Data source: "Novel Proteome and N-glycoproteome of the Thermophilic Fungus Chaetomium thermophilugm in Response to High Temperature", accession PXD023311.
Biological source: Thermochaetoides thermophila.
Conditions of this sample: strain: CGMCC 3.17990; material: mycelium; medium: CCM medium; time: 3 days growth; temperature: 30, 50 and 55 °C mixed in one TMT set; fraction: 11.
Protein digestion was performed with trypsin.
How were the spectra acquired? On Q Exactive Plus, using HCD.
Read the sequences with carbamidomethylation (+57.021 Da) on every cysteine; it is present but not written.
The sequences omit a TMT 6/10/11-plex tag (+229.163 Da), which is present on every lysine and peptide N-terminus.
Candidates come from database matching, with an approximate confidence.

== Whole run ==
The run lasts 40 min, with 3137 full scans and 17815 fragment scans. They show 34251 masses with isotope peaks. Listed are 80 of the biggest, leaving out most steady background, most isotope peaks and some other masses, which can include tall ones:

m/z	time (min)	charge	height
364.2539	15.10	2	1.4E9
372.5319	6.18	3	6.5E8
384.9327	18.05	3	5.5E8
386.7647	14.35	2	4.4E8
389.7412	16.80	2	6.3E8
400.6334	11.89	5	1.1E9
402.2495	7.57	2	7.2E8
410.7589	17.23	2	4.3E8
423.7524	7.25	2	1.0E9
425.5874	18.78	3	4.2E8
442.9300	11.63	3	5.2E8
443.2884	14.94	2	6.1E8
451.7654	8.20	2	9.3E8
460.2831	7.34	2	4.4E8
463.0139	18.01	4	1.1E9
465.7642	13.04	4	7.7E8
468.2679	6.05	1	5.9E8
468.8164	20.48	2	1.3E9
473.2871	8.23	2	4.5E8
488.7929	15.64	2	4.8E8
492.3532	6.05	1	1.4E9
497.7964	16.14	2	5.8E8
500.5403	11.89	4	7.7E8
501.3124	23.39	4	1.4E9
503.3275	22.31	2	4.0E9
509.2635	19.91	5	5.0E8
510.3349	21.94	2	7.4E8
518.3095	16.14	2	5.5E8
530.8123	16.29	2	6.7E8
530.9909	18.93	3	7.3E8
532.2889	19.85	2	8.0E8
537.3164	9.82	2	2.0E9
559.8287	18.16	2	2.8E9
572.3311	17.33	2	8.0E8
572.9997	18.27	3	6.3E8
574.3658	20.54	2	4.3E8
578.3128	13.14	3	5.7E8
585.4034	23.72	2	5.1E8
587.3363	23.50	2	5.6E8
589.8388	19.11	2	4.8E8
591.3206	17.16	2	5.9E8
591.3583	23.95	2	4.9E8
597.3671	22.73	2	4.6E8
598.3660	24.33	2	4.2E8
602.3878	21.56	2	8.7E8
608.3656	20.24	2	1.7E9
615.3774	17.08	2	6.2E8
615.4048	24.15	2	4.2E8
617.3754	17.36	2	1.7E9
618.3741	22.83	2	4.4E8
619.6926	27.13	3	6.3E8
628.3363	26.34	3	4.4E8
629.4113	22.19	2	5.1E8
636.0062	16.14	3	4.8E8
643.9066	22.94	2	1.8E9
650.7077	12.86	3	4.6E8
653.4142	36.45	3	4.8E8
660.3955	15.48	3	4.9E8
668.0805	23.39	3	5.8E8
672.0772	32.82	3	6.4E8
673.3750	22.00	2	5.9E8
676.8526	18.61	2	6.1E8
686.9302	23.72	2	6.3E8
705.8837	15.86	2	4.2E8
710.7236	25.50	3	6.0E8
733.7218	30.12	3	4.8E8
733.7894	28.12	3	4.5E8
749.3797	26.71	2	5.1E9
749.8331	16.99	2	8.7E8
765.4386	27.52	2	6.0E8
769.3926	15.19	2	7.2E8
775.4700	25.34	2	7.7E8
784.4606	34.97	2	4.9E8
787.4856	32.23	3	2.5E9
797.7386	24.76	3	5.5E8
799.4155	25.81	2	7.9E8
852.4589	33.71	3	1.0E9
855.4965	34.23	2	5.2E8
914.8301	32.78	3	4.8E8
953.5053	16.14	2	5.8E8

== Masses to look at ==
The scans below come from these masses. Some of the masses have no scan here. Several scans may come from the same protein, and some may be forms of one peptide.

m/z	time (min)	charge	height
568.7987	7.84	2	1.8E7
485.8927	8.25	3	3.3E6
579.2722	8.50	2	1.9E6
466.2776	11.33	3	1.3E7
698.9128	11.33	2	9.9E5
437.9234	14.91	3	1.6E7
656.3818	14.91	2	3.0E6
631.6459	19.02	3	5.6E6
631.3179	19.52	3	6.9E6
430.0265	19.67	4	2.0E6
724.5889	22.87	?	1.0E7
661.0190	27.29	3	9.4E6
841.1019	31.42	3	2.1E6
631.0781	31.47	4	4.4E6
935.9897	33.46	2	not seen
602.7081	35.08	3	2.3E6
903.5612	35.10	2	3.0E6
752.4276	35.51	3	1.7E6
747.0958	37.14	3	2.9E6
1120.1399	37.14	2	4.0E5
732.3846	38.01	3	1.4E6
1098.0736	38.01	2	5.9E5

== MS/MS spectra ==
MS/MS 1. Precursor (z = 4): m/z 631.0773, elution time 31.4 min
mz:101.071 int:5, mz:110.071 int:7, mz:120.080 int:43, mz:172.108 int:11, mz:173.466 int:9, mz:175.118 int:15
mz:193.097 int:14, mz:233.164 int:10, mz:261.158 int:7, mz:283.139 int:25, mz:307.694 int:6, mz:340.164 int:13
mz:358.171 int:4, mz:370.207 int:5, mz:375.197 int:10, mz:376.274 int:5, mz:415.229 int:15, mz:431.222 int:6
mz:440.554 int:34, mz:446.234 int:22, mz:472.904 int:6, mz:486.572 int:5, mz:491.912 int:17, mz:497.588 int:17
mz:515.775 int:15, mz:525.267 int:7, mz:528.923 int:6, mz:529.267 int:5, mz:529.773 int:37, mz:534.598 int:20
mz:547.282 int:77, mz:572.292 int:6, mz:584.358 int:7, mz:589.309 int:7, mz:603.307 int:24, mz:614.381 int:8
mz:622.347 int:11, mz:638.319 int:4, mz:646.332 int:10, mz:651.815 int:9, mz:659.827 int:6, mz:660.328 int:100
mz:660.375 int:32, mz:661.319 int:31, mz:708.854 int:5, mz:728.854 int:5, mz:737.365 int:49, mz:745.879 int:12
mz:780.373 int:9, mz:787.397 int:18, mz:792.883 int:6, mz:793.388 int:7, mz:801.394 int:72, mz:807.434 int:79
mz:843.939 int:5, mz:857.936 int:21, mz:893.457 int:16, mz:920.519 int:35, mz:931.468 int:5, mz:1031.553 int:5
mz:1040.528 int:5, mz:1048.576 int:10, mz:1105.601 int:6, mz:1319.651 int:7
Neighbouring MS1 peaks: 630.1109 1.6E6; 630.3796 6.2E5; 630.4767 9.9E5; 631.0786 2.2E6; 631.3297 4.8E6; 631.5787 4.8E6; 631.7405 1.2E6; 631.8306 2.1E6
Putative IDs: {"RLDFCHFNPGQLFLTAAER": "firm, 99%"}
Protein: F-box domain-containing protein (CTHT_0006740, G0RYH8, Chaetomium thermophilum)
Annotation:
y(1): 175.118
y(3): 375.197
y(4): 446.234
y(5): 547.282
y(7): 807.434
y(8): 920.519
y(9): 1048.576
y(10): 1105.601
b(3): 614.381
b(3)++: 307.694
b(6)++: 529.773
b(7)++: 603.307
b(8): 1319.651
b(8)++: 660.328
b(8)+++: 440.554
b(9)++: 708.854
b(9)+++: 472.904
b(10)++: 737.365
b(10)+++: 491.912
b(11)++: 801.394
b(11)+++: 534.598
b(12)++: 857.936
b(12)+++: 572.292
b(13)++: 931.468
y(3)-NH3: 358.171
y(5)-H2O: 529.267
y(9)-NH3: 1031.553
b(6)-H2O: 1040.528
b(8)-NH3++: 651.815
b(10)-NH3++: 728.854
b(11)-NH3++: 792.883
LF-CO internal: 233.164
LF internal: 261.158
PGQ internal: 283.139
imm. Q: 101.071
imm. H: 110.071
imm. F: 120.080
b(11)-NH3++ isotope: 793.388

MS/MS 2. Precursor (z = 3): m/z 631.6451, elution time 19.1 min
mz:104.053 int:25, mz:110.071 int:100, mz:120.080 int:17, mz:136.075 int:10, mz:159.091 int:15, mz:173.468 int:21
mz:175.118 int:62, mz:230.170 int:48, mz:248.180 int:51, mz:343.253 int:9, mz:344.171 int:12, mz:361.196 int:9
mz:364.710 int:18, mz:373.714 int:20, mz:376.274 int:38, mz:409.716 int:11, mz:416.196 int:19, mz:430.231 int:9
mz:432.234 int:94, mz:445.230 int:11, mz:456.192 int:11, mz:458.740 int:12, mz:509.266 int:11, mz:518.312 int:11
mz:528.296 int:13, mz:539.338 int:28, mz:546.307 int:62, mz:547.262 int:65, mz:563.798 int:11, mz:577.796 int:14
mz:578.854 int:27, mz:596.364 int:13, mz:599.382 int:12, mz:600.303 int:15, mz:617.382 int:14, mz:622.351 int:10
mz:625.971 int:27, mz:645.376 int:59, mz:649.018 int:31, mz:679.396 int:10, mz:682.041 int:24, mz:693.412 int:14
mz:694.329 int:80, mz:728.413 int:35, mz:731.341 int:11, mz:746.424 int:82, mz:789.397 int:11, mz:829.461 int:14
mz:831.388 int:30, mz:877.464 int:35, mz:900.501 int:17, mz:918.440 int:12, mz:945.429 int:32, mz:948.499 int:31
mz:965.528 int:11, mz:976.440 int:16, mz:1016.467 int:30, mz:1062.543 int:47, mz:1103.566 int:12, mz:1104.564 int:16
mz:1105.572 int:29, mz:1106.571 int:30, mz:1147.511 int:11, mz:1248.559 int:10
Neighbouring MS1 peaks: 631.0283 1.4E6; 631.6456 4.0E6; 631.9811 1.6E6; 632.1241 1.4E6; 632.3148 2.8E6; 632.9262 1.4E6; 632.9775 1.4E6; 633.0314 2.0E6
Putative IDs: {"TGGTVTMANHFN(+0.98)AWR": "firm, 99%"}
Protein: Endo-1,4-beta-xylanase (CTHT_0042130, G0SAF9, Chaetomium thermophilum)
Annotation:
y(1): 175.118
y(2): 361.196
y(3): 432.234
y(4): 547.262
y(5): 694.329
y(6): 831.388
y(6)++: 416.196
y(7): 945.429
y(8): 1016.467
y(9): 1147.511
y(10): 1248.559
b(4): 546.307
b(5): 645.376
b(6): 746.424
b(7): 877.464
b(8): 948.499
b(9): 1062.543
b(10)++: 600.303
y(2)-NH3: 344.171
b(4)-H2O: 528.296
b(6)-H2O: 728.413
a(4): 518.312
a(5): 617.382
prec-NH3+++: 625.971
imm. M: 104.053
imm. H: 110.071
imm. F: 120.080
imm. W: 159.091
intact tag: 230.170

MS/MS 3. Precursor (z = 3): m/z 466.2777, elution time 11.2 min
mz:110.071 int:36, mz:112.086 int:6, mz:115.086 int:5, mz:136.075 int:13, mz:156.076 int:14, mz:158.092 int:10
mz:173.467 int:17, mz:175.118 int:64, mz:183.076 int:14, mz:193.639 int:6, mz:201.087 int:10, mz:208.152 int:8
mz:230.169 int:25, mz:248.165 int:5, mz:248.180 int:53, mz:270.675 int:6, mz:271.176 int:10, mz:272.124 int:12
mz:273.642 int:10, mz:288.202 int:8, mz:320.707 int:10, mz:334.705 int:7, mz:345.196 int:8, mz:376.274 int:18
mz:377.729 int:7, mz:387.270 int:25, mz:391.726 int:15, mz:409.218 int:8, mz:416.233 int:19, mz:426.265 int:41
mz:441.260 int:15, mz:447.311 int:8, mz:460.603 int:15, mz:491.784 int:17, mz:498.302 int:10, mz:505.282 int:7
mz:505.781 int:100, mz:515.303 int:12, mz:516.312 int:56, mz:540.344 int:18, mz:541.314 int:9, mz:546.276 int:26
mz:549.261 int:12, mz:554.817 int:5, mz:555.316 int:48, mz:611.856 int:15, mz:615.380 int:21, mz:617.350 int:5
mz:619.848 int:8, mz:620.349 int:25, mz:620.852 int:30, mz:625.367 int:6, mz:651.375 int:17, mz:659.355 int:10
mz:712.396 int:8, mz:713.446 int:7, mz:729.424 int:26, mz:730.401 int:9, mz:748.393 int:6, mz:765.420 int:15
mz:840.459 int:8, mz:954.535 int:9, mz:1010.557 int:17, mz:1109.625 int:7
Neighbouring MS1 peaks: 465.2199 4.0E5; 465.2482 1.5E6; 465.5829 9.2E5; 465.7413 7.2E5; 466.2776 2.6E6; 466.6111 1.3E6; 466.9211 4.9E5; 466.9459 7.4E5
Putative IDs: {"RGPQNVEVLR": "firm, 99%"}
Protein: Folic acid synthesis protein FOL1 (CTHT_0038640, G0S8M7, Chaetomium thermophilum)
Annotation:
y(1): 175.118
y(2): 288.202
y(3): 387.270
y(4): 516.312
y(5): 615.380
y(6): 729.424
y(8): 954.535
b(1)++: 193.639
b(3): 540.344
b(3)++: 270.675
b(4)++: 334.705
b(5)++: 391.726
b(6)++: 441.260
b(7): 1010.557
b(7)++: 505.781
b(8): 1109.625
b(8)++: 555.316
b(9)++: 611.856
y(1)-NH3: 158.092
y(2)-NH3: 271.176
y(4)-H2O: 498.302
y(6)-NH3: 712.396
y(7)-NH3: 840.459
b(2)-NH3: 426.265
b(4)-NH3: 651.375
b(5)-NH3: 765.420
prec-NH3+++: 460.603
imm. R-NH3: 112.086
intact tag: 230.169

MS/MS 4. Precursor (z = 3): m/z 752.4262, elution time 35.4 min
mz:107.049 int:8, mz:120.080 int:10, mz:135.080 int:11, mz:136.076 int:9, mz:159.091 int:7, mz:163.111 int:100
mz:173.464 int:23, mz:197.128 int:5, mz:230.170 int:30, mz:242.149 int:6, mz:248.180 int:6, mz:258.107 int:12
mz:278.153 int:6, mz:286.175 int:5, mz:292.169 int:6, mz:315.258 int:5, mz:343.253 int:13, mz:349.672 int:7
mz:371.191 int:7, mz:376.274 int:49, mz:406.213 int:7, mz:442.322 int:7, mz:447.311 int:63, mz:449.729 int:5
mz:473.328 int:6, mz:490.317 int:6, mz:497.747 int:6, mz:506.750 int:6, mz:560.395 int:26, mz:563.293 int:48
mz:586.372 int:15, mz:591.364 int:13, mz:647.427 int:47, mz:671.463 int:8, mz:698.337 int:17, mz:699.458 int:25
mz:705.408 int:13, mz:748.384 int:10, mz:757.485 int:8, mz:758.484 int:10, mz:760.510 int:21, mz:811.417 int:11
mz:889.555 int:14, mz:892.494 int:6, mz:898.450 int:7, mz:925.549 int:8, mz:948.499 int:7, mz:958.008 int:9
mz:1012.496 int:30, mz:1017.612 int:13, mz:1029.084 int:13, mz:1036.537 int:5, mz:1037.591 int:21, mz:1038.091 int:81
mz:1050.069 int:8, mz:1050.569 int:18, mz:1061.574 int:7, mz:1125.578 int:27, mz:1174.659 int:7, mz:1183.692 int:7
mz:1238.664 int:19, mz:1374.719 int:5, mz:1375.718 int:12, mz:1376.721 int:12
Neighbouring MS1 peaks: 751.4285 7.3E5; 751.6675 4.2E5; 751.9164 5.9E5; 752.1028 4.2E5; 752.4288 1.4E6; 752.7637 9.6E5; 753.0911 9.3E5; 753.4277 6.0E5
Putative IDs: {"GTYM(+15.99)LSNLLQELSLAK": "firm, 99%"}
Protein: Trehalase (CTHT_0062430, G0SE50, Chaetomium thermophilum)
Annotation:
y(1): 376.274
y(2): 447.311
y(3): 560.395
y(4): 647.427
y(5): 760.510
y(6): 889.555
y(7): 1017.612
b(4): 698.337
b(5): 811.417
b(6): 898.450
b(7): 1012.496
b(8): 1125.578
b(9): 1238.664
b(7)-CH4SO: 948.499
b(8)-CH4SO: 1061.574
b(9)-CH4SO: 1174.659
LQE internal: 371.191
imm. Y: 136.076
intact tag: 230.170

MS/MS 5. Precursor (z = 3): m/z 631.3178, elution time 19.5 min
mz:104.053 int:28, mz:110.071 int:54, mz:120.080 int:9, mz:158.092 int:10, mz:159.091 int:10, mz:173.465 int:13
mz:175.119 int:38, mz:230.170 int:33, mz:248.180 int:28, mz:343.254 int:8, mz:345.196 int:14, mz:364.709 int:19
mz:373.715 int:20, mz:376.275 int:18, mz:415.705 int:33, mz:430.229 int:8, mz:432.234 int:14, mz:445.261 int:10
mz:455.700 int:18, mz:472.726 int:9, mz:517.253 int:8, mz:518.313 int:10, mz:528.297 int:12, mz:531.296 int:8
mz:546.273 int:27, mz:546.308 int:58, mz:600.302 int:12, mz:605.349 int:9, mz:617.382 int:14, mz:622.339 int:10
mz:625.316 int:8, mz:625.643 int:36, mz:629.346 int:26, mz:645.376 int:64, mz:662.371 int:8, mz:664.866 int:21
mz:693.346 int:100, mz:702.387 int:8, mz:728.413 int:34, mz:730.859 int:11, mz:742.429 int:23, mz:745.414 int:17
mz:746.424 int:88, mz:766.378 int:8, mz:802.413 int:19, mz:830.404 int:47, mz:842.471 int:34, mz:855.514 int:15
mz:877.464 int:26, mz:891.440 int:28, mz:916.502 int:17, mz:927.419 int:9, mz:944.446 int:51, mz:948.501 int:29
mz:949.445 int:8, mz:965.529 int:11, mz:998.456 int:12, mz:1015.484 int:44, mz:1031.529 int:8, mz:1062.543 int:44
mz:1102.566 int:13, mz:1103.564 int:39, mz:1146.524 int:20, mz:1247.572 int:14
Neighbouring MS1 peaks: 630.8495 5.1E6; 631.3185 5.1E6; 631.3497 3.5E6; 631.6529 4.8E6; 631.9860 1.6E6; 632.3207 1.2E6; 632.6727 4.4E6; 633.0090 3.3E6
Against scan 2, the neutral mass is about 0.98 Da lighter. Recurring here: scan 2's b(5), b(6), b(7), b(8), b(9), b(10)++, y(1) and y(3). Moved by the same mass, divided by the ion's charge: that scan's y(4) to 546.273, y(5) to 693.346, y(6) to 830.404, y(6)++ to 415.705, y(7) to 944.446.
Putative IDs: {"TGGTVTMANHFNAWR": "firm, 99%"}
Protein: Endo-1,4-beta-xylanase (CTHT_0042130, G0SAF9, Chaetomium thermophilum)
Annotation:
y(1): 175.119
y(3): 432.234
y(4): 546.273
y(5): 693.346
y(6): 830.404
y(6)++: 415.705
y(7): 944.446
y(7)++: 472.726
y(8): 1015.484
y(9): 1146.524
y(10): 1247.572
b(3): 445.261
b(4): 546.308
b(5): 645.376
b(6): 746.424
b(7): 877.464
b(8): 948.501
b(9): 1062.543
b(10)++: 600.302
b(12)++: 730.859
b(13)++: 766.378
y(1)-NH3: 158.092
y(7)-NH3: 927.419
y(8)-NH3: 998.456
b(4)-H2O: 528.297
b(6)-H2O: 728.413
a(4): 518.313
a(5): 617.382
prec-H2O+++: 625.316
prec-NH3+++: 625.643
imm. M: 104.053
imm. H: 110.071
imm. F: 120.080
imm. W: 159.091
intact tag: 230.170

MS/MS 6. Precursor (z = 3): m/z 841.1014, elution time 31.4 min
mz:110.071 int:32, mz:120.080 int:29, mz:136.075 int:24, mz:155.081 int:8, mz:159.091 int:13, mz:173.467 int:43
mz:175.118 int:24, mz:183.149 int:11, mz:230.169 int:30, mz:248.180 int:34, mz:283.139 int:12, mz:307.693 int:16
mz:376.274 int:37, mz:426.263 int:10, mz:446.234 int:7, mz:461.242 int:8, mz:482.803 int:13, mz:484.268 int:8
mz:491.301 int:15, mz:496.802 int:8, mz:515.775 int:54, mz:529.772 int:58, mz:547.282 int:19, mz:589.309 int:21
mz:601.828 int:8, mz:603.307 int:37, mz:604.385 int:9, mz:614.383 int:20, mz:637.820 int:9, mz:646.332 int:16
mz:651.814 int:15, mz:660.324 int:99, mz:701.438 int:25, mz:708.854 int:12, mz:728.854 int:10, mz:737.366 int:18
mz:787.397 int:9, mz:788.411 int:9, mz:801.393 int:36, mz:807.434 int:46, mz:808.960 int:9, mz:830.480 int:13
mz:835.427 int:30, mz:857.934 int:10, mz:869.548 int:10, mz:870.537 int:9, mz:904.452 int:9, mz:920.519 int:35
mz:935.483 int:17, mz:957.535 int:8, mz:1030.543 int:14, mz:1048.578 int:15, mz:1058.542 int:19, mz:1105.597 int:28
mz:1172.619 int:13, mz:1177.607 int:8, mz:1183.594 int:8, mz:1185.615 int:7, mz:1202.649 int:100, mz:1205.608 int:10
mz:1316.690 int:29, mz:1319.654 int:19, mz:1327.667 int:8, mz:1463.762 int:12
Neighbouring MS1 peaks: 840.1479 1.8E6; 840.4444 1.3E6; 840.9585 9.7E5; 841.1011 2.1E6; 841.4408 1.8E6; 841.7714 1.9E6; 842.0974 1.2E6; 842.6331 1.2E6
Same neutral mass as scan 1, at another charge and at about the same time. Shared peaks include scan 1's b(12)++, y(1), y(4), y(5), y(7), y(8), y(9) and y(10).
Putative IDs: {"RLDFCHFNPGQLFLTAAER": "firm, 99%"}
Protein: F-box domain-containing protein (CTHT_0006740, G0RYH8, Chaetomium thermophilum)
Annotation:
y(1): 175.118
y(4): 446.234
y(5): 547.282
y(7): 807.434
y(8): 920.519
y(9): 1048.578
y(10): 1105.597
y(11): 1202.649
y(11)++: 601.828
y(12): 1316.690
y(13): 1463.762
b(3): 614.383
b(3)++: 307.693
b(5)++: 461.242
b(6): 1058.542
b(6)++: 529.772
b(7): 1205.608
b(7)++: 603.307
b(8): 1319.654
b(8)++: 660.324
b(9)++: 708.854
b(10)++: 737.366
b(11)++: 801.393
b(12)++: 857.934
y(11)-NH3: 1185.615
b(5)-NH3: 904.452
b(8)-NH3++: 651.814
b(10)-NH3++: 728.854
a(6): 1030.543
a(7): 1177.607
prec-NH3+++: 835.427
PG internal: 155.081
PGQ internal: 283.139
imm. H: 110.071
imm. F: 120.080
intact tag: 230.169

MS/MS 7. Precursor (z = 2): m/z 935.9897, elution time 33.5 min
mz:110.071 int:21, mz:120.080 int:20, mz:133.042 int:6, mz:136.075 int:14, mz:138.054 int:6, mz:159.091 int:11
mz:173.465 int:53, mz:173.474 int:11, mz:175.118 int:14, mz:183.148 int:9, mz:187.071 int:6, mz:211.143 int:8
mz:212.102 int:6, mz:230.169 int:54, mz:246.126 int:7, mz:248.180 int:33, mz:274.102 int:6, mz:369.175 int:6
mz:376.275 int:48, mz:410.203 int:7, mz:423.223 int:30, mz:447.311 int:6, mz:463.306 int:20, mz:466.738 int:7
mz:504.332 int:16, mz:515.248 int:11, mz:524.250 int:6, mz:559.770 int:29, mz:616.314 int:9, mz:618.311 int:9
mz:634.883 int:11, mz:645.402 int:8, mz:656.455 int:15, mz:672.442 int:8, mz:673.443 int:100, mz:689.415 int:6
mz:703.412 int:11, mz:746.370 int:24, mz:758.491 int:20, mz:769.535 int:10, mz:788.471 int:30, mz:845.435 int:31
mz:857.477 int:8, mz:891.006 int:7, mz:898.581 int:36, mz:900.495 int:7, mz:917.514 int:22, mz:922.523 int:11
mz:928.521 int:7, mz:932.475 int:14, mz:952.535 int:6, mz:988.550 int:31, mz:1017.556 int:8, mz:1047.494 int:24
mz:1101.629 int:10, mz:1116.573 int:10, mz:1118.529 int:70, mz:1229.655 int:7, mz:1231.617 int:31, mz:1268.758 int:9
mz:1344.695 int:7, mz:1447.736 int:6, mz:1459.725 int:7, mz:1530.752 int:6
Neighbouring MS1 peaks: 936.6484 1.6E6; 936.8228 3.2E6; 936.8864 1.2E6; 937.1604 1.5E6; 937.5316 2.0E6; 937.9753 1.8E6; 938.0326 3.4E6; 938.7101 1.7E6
Putative IDs: unassigned

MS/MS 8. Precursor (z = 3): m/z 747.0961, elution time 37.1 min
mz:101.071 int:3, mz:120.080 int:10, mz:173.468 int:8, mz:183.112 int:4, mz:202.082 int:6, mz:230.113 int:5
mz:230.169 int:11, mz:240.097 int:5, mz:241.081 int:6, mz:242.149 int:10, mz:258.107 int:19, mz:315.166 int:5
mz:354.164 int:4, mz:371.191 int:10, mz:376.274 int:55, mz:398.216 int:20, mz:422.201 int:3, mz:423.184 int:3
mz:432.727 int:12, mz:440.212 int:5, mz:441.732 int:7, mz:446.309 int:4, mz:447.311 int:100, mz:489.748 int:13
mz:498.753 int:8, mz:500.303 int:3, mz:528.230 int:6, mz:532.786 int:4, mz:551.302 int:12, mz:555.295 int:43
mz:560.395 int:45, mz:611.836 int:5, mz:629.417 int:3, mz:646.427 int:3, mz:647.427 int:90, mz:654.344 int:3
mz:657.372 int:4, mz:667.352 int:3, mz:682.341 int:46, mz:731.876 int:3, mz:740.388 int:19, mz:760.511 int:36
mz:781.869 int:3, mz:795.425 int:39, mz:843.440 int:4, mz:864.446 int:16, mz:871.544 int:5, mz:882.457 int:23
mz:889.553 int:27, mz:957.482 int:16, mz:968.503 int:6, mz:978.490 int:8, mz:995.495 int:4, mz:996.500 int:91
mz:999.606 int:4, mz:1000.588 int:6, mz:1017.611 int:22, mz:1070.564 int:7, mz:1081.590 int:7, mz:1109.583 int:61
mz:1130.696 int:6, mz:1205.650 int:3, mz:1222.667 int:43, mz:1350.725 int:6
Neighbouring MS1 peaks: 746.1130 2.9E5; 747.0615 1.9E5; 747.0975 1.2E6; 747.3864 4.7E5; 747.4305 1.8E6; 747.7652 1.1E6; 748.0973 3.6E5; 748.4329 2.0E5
Relative to scan 4, the neutral mass is about 15.99 Da lighter. The peaks in common include that scan's y(1), y(2), y(3), y(4), y(5), y(6) and y(7). Shifted by that mass: that scan's b(4) to 682.341, b(5) to 795.425, b(6) to 882.457, b(7) to 996.500, b(8) to 1109.583.
Putative IDs: {"GTYMLSNLLQELSLAK": "firm, 99%"}
Protein: Trehalase (CTHT_0062430, G0SE50, Chaetomium thermophilum)
Annotation:
y(1): 376.274
y(2): 447.311
y(3): 560.395
y(4): 647.427
y(5): 760.511
y(6): 889.553
y(7): 1017.611
y(8): 1130.696
b(3): 551.302
b(4): 682.341
b(5): 795.425
b(6): 882.457
b(7): 996.500
b(8): 1109.583
b(9): 1222.667
b(10): 1350.725
y(4)-H2O: 629.417
y(6)-H2O: 871.544
y(7)-H2O: 999.606
y(7)-NH3: 1000.588
y(7)-H2O++: 500.303
b(6)-H2O: 864.446
b(7)-H2O: 978.490
b(9)-NH3: 1205.650
a(4): 654.344
a(7): 968.503
a(8): 1081.590
SN internal: 202.082
QE-CO internal: 230.113
QE-H2O internal: 240.097
LQ internal: 242.149
QE internal: 258.107
LSN internal: 315.166
LQE internal: 371.191
imm. Q: 101.071
intact tag: 230.169

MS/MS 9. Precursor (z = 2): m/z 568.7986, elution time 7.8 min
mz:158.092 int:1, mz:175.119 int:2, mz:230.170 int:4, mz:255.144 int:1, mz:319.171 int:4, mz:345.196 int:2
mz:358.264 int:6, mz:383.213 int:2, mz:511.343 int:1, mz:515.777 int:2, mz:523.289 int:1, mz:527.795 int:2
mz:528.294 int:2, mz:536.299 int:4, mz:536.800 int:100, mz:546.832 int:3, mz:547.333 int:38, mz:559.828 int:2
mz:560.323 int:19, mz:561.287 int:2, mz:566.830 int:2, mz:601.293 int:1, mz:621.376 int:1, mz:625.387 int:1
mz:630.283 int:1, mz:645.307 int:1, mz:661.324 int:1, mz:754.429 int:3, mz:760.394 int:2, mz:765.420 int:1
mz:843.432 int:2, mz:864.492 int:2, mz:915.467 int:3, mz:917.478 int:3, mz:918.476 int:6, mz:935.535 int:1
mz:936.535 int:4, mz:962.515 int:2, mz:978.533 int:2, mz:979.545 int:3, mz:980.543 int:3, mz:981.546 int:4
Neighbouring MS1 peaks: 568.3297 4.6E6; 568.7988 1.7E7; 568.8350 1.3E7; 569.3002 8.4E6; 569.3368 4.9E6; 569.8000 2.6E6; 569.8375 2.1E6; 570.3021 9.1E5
Putative IDs: {"M(+15.99)VVNEGSR": "good, 90%"}
Protein: Uncharacterized protein (CTHT_0062300, G0SE38, Chaetomium thermophilum)
Annotation:
y(1): 175.119
y(3): 319.171
y(6): 661.324
y(7): 760.394
y(1)-NH3: 158.092
b(3)-CH4SO: 511.343
b(4)-CH4SO: 625.387
b(5)-CH4SO: 754.429
prec-CH4SO++: 536.800
intact tag: 230.170

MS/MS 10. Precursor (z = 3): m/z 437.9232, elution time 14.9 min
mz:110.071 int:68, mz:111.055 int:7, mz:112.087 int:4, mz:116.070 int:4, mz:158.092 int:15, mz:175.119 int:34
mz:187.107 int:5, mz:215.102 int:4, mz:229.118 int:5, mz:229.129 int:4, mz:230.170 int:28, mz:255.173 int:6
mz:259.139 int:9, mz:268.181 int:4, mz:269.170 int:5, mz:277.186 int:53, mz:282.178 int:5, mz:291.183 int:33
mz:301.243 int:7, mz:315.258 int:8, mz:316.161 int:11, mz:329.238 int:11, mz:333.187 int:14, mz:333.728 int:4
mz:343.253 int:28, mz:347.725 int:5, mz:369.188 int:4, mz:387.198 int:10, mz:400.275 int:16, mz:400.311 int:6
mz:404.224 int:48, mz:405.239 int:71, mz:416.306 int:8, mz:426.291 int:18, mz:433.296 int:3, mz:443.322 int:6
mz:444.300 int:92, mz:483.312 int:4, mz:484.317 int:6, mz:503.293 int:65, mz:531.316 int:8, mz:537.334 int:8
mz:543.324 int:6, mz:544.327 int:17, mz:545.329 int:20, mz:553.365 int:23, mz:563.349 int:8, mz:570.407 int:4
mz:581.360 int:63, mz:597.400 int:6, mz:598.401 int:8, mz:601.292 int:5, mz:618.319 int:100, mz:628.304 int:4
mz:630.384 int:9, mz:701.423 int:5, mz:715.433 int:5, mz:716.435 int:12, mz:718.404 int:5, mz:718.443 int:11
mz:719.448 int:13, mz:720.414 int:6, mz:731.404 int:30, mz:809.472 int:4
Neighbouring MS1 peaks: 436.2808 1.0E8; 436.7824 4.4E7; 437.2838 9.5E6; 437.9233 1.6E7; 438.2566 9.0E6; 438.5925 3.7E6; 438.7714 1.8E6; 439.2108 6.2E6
Putative IDs: {"LTHLDVAGTR": "firm, 99%"}
Protein: F-box domain-containing protein (CTHT_0006740, G0RYH8, Chaetomium thermophilum)
Annotation:
y(1): 175.119
y(3): 333.187
y(4): 404.224
y(5): 503.293
y(6): 618.319
y(7): 731.404
b(1): 343.253
b(2): 444.300
b(3): 581.360
b(3)++: 291.183
b(4)++: 347.725
b(5): 809.472
b(5)++: 405.239
y(1)-NH3: 158.092
y(2)-NH3: 259.139
y(3)-NH3: 316.161
y(4)-NH3: 387.198
y(6)-NH3: 601.292
b(2)-H2O: 426.291
b(3)-H2O: 563.349
b(3)-H2O++: 282.178
a(1): 315.258
a(2): 416.306
a(3): 553.365
DV-CO internal: 187.107
DV internal: 215.102
LD internal: 229.118
imm. H: 110.071
imm. R-NH3: 112.087
intact tag: 230.170

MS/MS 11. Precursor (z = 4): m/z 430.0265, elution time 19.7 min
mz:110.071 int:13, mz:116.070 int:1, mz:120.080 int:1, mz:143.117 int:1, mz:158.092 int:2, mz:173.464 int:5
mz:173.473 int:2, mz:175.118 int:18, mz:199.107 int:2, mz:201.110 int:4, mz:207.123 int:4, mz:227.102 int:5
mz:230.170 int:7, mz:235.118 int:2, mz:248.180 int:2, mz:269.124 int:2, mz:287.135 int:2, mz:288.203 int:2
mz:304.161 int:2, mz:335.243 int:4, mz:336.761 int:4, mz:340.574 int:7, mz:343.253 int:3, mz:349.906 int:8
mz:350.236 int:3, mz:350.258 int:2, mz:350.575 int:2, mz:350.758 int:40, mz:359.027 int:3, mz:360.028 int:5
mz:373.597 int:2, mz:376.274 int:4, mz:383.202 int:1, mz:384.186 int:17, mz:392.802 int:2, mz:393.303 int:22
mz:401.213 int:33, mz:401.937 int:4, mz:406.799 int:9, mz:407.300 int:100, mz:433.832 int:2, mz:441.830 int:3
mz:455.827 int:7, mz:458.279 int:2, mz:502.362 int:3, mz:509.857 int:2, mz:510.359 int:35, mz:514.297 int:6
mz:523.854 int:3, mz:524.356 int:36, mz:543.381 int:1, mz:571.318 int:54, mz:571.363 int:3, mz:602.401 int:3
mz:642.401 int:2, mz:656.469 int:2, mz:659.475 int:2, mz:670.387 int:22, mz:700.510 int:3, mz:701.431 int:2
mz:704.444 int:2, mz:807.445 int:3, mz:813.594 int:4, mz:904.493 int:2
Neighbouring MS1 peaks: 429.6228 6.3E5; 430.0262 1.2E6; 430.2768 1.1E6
Putative IDs: {"LKIPHVGIPER": "firm, 99%"}
Protein: Folic acid synthesis protein FOL1 (CTHT_0038640, G0S8M7, Chaetomium thermophilum)
Annotation:
y(1): 175.118
y(2): 304.161
y(3): 401.213
y(3)++: 201.110
y(4): 514.297
y(5): 571.318
y(6): 670.387
y(7): 807.445
y(8): 904.493
b(1): 343.253
b(2): 700.510
b(2)++: 350.758
b(3): 813.594
b(3)++: 407.300
b(4)++: 455.827
b(5)++: 524.356
b(5)+++: 349.906
b(7)++: 602.401
b(7)+++: 401.937
y(1)-NH3: 158.092
y(2)-NH3: 287.135
y(3)-H2O: 383.202
y(3)-NH3: 384.186
PE-CO internal: 199.107
PH-CO internal: 207.123
PE internal: 227.102
PH internal: 235.118
imm. H: 110.071
intact tag: 230.170

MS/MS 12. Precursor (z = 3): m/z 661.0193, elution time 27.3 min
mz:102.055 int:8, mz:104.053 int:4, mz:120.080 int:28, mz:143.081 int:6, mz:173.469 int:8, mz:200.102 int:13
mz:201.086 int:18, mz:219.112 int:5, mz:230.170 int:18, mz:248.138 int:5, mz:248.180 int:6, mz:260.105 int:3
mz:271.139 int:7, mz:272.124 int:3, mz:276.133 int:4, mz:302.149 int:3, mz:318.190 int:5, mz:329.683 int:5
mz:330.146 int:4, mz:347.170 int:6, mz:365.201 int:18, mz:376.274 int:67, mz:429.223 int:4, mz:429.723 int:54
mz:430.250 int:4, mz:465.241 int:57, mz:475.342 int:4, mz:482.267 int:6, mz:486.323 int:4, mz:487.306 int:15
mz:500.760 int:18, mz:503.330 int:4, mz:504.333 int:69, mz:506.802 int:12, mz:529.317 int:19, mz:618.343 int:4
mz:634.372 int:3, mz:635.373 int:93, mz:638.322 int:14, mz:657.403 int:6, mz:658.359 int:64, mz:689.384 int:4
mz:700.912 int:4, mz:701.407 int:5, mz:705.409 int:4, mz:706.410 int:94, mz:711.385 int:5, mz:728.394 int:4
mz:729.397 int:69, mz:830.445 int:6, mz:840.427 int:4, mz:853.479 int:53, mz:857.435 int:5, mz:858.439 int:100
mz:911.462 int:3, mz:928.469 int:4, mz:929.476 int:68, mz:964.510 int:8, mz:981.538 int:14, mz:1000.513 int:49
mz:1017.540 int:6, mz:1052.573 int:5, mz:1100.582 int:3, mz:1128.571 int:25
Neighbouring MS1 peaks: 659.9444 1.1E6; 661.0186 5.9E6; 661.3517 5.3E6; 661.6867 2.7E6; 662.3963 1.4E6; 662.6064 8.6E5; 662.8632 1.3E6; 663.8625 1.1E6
Putative IDs: {"AEVEAEAAQFAMQK": "firm, 99%"}
Protein: Pre-mRNA-processing factor 39 (CTHT_0054140, G0SBM8, Chaetomium thermophilum)
Annotation:
y(1): 376.274
y(2): 504.333
y(3): 635.373
y(3)++: 318.190
y(4): 706.410
y(5): 853.479
y(6): 981.538
y(7): 1052.573
b(2): 430.250
b(3): 529.317
b(4): 658.359
b(5): 729.397
b(6): 858.439
b(7): 929.476
b(8): 1000.513
b(9): 1128.571
y(2)-H2O: 486.323
y(2)-NH3: 487.306
y(3)-NH3: 618.343
y(4)-NH3: 689.384
y(6)-NH3: 964.510
b(5)-H2O: 711.385
b(6)-H2O: 840.427
b(7)-H2O: 911.462
a(6): 830.445
a(9): 1100.582
AA internal: 143.081
AQ internal: 200.102
EA internal: 201.086
FA internal: 219.112
QF-CO internal: 248.138
MQ internal: 260.105
AAQ internal: 271.139
AEA internal: 272.124
QF internal: 276.133
AQF internal: 347.170
imm. E: 102.055
imm. M: 104.053
imm. F: 120.080
intact tag: 230.170

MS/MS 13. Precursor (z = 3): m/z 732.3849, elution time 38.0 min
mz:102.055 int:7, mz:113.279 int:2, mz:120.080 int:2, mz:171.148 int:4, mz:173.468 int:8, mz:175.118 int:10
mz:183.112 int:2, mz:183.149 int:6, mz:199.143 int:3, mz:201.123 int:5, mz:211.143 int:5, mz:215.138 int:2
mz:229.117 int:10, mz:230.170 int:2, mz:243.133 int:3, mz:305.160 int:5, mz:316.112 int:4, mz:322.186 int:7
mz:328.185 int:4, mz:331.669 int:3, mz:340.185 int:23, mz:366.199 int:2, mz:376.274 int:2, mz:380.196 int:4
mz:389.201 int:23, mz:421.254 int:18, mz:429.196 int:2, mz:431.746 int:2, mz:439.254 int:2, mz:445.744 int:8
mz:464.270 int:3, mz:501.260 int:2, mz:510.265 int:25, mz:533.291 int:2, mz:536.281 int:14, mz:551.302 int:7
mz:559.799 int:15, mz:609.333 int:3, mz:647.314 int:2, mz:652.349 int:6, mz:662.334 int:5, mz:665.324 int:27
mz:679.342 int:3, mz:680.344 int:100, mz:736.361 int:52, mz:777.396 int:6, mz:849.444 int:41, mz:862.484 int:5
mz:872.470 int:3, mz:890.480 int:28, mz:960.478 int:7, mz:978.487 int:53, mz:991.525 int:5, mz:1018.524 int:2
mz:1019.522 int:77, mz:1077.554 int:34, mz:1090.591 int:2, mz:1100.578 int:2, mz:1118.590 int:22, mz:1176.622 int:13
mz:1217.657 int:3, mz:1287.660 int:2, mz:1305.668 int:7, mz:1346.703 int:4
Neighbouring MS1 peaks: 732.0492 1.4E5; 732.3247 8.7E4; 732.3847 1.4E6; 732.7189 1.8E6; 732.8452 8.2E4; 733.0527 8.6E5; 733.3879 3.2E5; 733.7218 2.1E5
Putative IDs: {"SFSEPLEVVELAEDVFR": "firm, 99%"}
Protein: F-box domain-containing protein (CTHT_0006740, G0RYH8, Chaetomium thermophilum)
Annotation:
y(1): 175.118
y(2): 322.186
y(3): 421.254
y(4): 536.281
y(5): 665.324
y(6): 736.361
y(7): 849.444
y(8): 978.487
y(9): 1077.554
y(10): 1176.622
y(11): 1305.668
b(2): 464.270
b(3): 551.302
b(4): 680.344
b(5): 777.396
b(6): 890.480
b(7): 1019.522
b(8): 1118.590
b(9): 1217.657
b(10): 1346.703
y(2)-NH3: 305.160
y(5)-H2O: 647.314
y(8)-H2O: 960.478
y(11)-H2O: 1287.660
b(3)-H2O: 533.291
b(4)-H2O: 662.334
b(6)-H2O: 872.470
b(8)-H2O: 1100.578
a(4): 652.349
a(6): 862.484
a(7): 991.525
a(8): 1090.591
VV-CO internal: 171.148
PL-CO internal: 183.149
VV internal: 199.143
EV-CO internal: 201.123
PL internal: 211.143
LE-CO internal: 215.138
EV internal: 229.117
LE internal: 243.133
AED internal: 316.112
EVV internal: 328.185
EPL internal: 340.185
LAED internal: 429.196
PLEV internal: 439.254
imm. E: 102.055
imm. F: 120.080
intact tag: 230.170

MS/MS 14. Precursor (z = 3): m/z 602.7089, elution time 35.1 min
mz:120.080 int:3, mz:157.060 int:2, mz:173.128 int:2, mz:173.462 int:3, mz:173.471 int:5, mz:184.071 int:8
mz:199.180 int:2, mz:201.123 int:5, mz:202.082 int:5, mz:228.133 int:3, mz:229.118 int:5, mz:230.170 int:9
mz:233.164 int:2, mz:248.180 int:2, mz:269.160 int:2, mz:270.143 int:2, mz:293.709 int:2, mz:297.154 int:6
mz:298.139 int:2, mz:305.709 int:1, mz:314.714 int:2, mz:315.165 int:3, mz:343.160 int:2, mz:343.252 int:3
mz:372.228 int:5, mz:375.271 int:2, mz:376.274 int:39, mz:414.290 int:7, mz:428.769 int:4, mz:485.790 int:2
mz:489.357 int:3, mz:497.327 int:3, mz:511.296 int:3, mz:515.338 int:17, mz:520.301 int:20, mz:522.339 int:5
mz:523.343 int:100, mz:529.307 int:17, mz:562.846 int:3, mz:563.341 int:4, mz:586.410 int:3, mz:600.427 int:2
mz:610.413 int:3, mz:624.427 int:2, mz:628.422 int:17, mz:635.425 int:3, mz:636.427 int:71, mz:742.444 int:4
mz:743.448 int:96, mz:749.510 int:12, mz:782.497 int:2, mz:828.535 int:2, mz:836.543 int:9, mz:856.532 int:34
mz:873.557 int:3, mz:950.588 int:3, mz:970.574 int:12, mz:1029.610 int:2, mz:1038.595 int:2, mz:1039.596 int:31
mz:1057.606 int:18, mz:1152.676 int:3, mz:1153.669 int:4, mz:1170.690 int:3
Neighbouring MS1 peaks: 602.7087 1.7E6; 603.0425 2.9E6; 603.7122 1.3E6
Putative IDs: {"LATIDLNSLLFK": "firm, 99%"}
Protein: Trehalase (CTHT_0062430, G0SE50, Chaetomium thermophilum)
Annotation:
y(1): 376.274
y(2): 523.343
y(3): 636.427
y(4): 749.510
y(5): 836.543
y(6): 950.588
b(1): 343.252
b(2): 414.290
b(3): 515.338
b(4): 628.422
b(5): 743.448
b(6): 856.532
b(7): 970.574
b(8): 1057.606
b(9): 1170.690
b(3)-H2O: 497.327
b(4)-H2O: 610.413
b(8)-H2O: 1039.596
b(9)-H2O: 1152.676
b(9)-NH3: 1153.669
a(4): 600.427
a(6): 828.535
a(8): 1029.610
SL-CO internal: 173.128
NS-H2O internal: 184.071
SL internal: 201.123
NS internal: 202.082
LN internal: 228.133
ID internal: 229.118
LNS-H2O internal: 297.154
LNS internal: 315.165
DLN internal: 343.160
imm. F: 120.080
intact tag: 230.170

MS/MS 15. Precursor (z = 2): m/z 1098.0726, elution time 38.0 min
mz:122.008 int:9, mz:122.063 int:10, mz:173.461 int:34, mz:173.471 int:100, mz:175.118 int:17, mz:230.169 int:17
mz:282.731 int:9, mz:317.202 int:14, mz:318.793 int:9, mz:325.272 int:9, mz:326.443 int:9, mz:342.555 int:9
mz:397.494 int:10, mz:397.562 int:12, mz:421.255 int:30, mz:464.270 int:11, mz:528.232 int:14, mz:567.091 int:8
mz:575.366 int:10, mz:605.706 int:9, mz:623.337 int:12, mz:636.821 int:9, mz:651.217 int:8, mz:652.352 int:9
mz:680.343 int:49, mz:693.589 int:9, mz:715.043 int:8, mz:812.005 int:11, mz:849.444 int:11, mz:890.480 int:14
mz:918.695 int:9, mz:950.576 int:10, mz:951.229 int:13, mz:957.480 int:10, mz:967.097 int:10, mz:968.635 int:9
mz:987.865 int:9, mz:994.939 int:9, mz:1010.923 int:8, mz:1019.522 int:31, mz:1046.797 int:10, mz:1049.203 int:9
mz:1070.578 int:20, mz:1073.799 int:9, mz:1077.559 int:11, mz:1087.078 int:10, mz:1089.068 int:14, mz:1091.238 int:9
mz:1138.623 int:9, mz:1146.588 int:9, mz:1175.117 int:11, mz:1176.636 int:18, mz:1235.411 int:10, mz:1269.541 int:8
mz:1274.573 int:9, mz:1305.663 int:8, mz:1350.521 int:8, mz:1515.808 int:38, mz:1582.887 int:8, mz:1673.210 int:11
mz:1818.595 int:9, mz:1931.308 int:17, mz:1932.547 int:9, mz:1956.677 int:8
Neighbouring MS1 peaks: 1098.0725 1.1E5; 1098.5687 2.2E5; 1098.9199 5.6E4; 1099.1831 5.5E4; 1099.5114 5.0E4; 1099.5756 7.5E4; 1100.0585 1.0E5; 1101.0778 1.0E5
Same neutral mass as scan 13, in a different charge state and at about the same time. Shared peaks include scan 13's b(4), b(6), b(7), y(1), y(3), y(7), y(9) and y(11).
Putative IDs: {"SFSEPLEVVELAEDVFR": "firm, 99%"}
Protein: F-box domain-containing protein (CTHT_0006740, G0RYH8, Chaetomium thermophilum)
Annotation:
y(1): 175.118
y(3): 421.255
y(7): 849.444
y(9): 1077.559
y(11): 1305.663
y(13): 1515.808
b(1): 317.202
b(2): 464.270
b(4): 680.343
b(6): 890.480
b(7): 1019.522
a(4): 652.352
prec-H2O++: 1089.068
intact tag: 230.169

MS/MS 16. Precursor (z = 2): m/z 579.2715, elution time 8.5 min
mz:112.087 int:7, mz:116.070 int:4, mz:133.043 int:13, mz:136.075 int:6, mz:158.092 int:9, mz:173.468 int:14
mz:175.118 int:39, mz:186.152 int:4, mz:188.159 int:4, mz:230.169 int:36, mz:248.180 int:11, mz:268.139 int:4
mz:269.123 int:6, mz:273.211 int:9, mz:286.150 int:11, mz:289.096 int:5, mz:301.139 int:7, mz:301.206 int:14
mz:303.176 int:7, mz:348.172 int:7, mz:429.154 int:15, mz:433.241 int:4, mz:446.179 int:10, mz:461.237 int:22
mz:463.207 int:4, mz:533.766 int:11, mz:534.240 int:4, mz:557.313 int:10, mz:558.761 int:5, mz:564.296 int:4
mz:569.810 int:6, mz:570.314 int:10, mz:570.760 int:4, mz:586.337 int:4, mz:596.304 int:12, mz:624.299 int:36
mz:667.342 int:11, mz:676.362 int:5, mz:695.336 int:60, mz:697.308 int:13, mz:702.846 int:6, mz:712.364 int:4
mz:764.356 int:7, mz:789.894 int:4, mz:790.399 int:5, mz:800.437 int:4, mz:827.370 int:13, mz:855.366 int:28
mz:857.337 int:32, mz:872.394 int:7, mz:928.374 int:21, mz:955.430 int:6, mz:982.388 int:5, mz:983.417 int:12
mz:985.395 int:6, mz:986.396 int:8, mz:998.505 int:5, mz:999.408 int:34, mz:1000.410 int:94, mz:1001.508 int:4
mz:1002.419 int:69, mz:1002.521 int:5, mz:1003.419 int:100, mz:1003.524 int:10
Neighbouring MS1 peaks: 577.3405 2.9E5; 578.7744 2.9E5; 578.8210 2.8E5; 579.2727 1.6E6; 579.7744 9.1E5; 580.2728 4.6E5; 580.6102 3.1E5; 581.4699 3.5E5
Putative IDs: {"ACYACQR": "firm, 99%"}
Protein: Zn(2)-C6 fungal-type domain-containing protein (CTHT_0041390, G0SA88, Chaetomium thermophilum)
Annotation:
y(1): 175.118
y(2): 303.176
y(3): 463.207
y(4): 534.240
y(5): 697.308
y(6): 857.337
b(1): 301.206
b(2): 461.237
b(3): 624.299
b(4): 695.336
b(5): 855.366
b(6): 983.417
y(1)-NH3: 158.092
y(2)-NH3: 286.150
y(3)-NH3: 446.179
a(1): 273.211
a(2): 433.241
a(3): 596.304
a(4): 667.342
a(5): 827.370
a(6): 955.430
prec-NH3++: 570.760
imm. R-NH3: 112.087
imm. C(cam): 133.043
imm. Y: 136.075
intact tag: 230.169

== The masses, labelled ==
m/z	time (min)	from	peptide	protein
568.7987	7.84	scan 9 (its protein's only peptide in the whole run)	M(+15.99)VVNEGSR	Uncharacterized protein (G0SE38) (rests on one peptide)
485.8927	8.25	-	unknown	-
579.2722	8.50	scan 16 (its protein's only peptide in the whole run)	ACYACQR	Zn(2)-C6 fungal-type domain-containing protein (G0SA88) (rests on one peptide)
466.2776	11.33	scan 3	RGPQNVEVLR	Folic acid synthesis protein FOL1 (G0S8M7)
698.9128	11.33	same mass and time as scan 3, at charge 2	RGPQNVEVLR	Folic acid synthesis protein FOL1 (G0S8M7)
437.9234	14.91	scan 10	LTHLDVAGTR	F-box domain-containing protein (G0RYH8)
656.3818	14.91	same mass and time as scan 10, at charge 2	LTHLDVAGTR	F-box domain-containing protein (G0RYH8)
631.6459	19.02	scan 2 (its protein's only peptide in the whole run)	TGGTVTMANHFN(+0.98)AWR	Endo-1,4-beta-xylanase (G0SAF9) (rests on one peptide)
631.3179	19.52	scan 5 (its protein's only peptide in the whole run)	TGGTVTMANHFNAWR	Endo-1,4-beta-xylanase (G0SAF9) (rests on one peptide)
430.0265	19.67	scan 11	LKIPHVGIPER	Folic acid synthesis protein FOL1 (G0S8M7)
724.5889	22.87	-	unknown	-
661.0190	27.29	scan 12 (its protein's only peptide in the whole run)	AEVEAEAAQFAMQK	Pre-mRNA-processing factor 39 (G0SBM8) (rests on one peptide)
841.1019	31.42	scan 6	RLDFCHFNPGQLFLTAAER	F-box domain-containing protein (G0RYH8)
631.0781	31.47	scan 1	RLDFCHFNPGQLFLTAAER	F-box domain-containing protein (G0RYH8)
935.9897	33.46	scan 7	unknown	-
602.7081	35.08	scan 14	LATIDLNSLLFK	Trehalase (G0SE50)
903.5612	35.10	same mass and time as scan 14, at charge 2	LATIDLNSLLFK	Trehalase (G0SE50)
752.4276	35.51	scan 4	GTYM(+15.99)LSNLLQELSLAK	Trehalase (G0SE50)
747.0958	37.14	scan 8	GTYMLSNLLQELSLAK	Trehalase (G0SE50)
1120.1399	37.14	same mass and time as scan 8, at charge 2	GTYMLSNLLQELSLAK	Trehalase (G0SE50)
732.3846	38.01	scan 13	SFSEPLEVVELAEDVFR	F-box domain-containing protein (G0RYH8)
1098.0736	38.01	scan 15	SFSEPLEVVELAEDVFR	F-box domain-containing protein (G0RYH8)

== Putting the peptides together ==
- Scans 1, 6, 10, 13 and 15: 3 peptides of F-box domain-containing protein (CTHT_0006740, G0RYH8, Chaetomium thermophilum). These scans cover residues 292-310, 417-426 and 596-612 of its 687 residues.
- Scans 3 and 11: 2 peptides of Folic acid synthesis protein FOL1 (CTHT_0038640, G0S8M7, Chaetomium thermophilum). These scans cover residues 202-212 and 491-500 of its 578 residues.
- Scans 4, 8 and 14: 2 peptides of Trehalase (CTHT_0062430, G0SE50, Chaetomium thermophilum). These scans cover residues 146-161 and 485-496 of its 756 residues.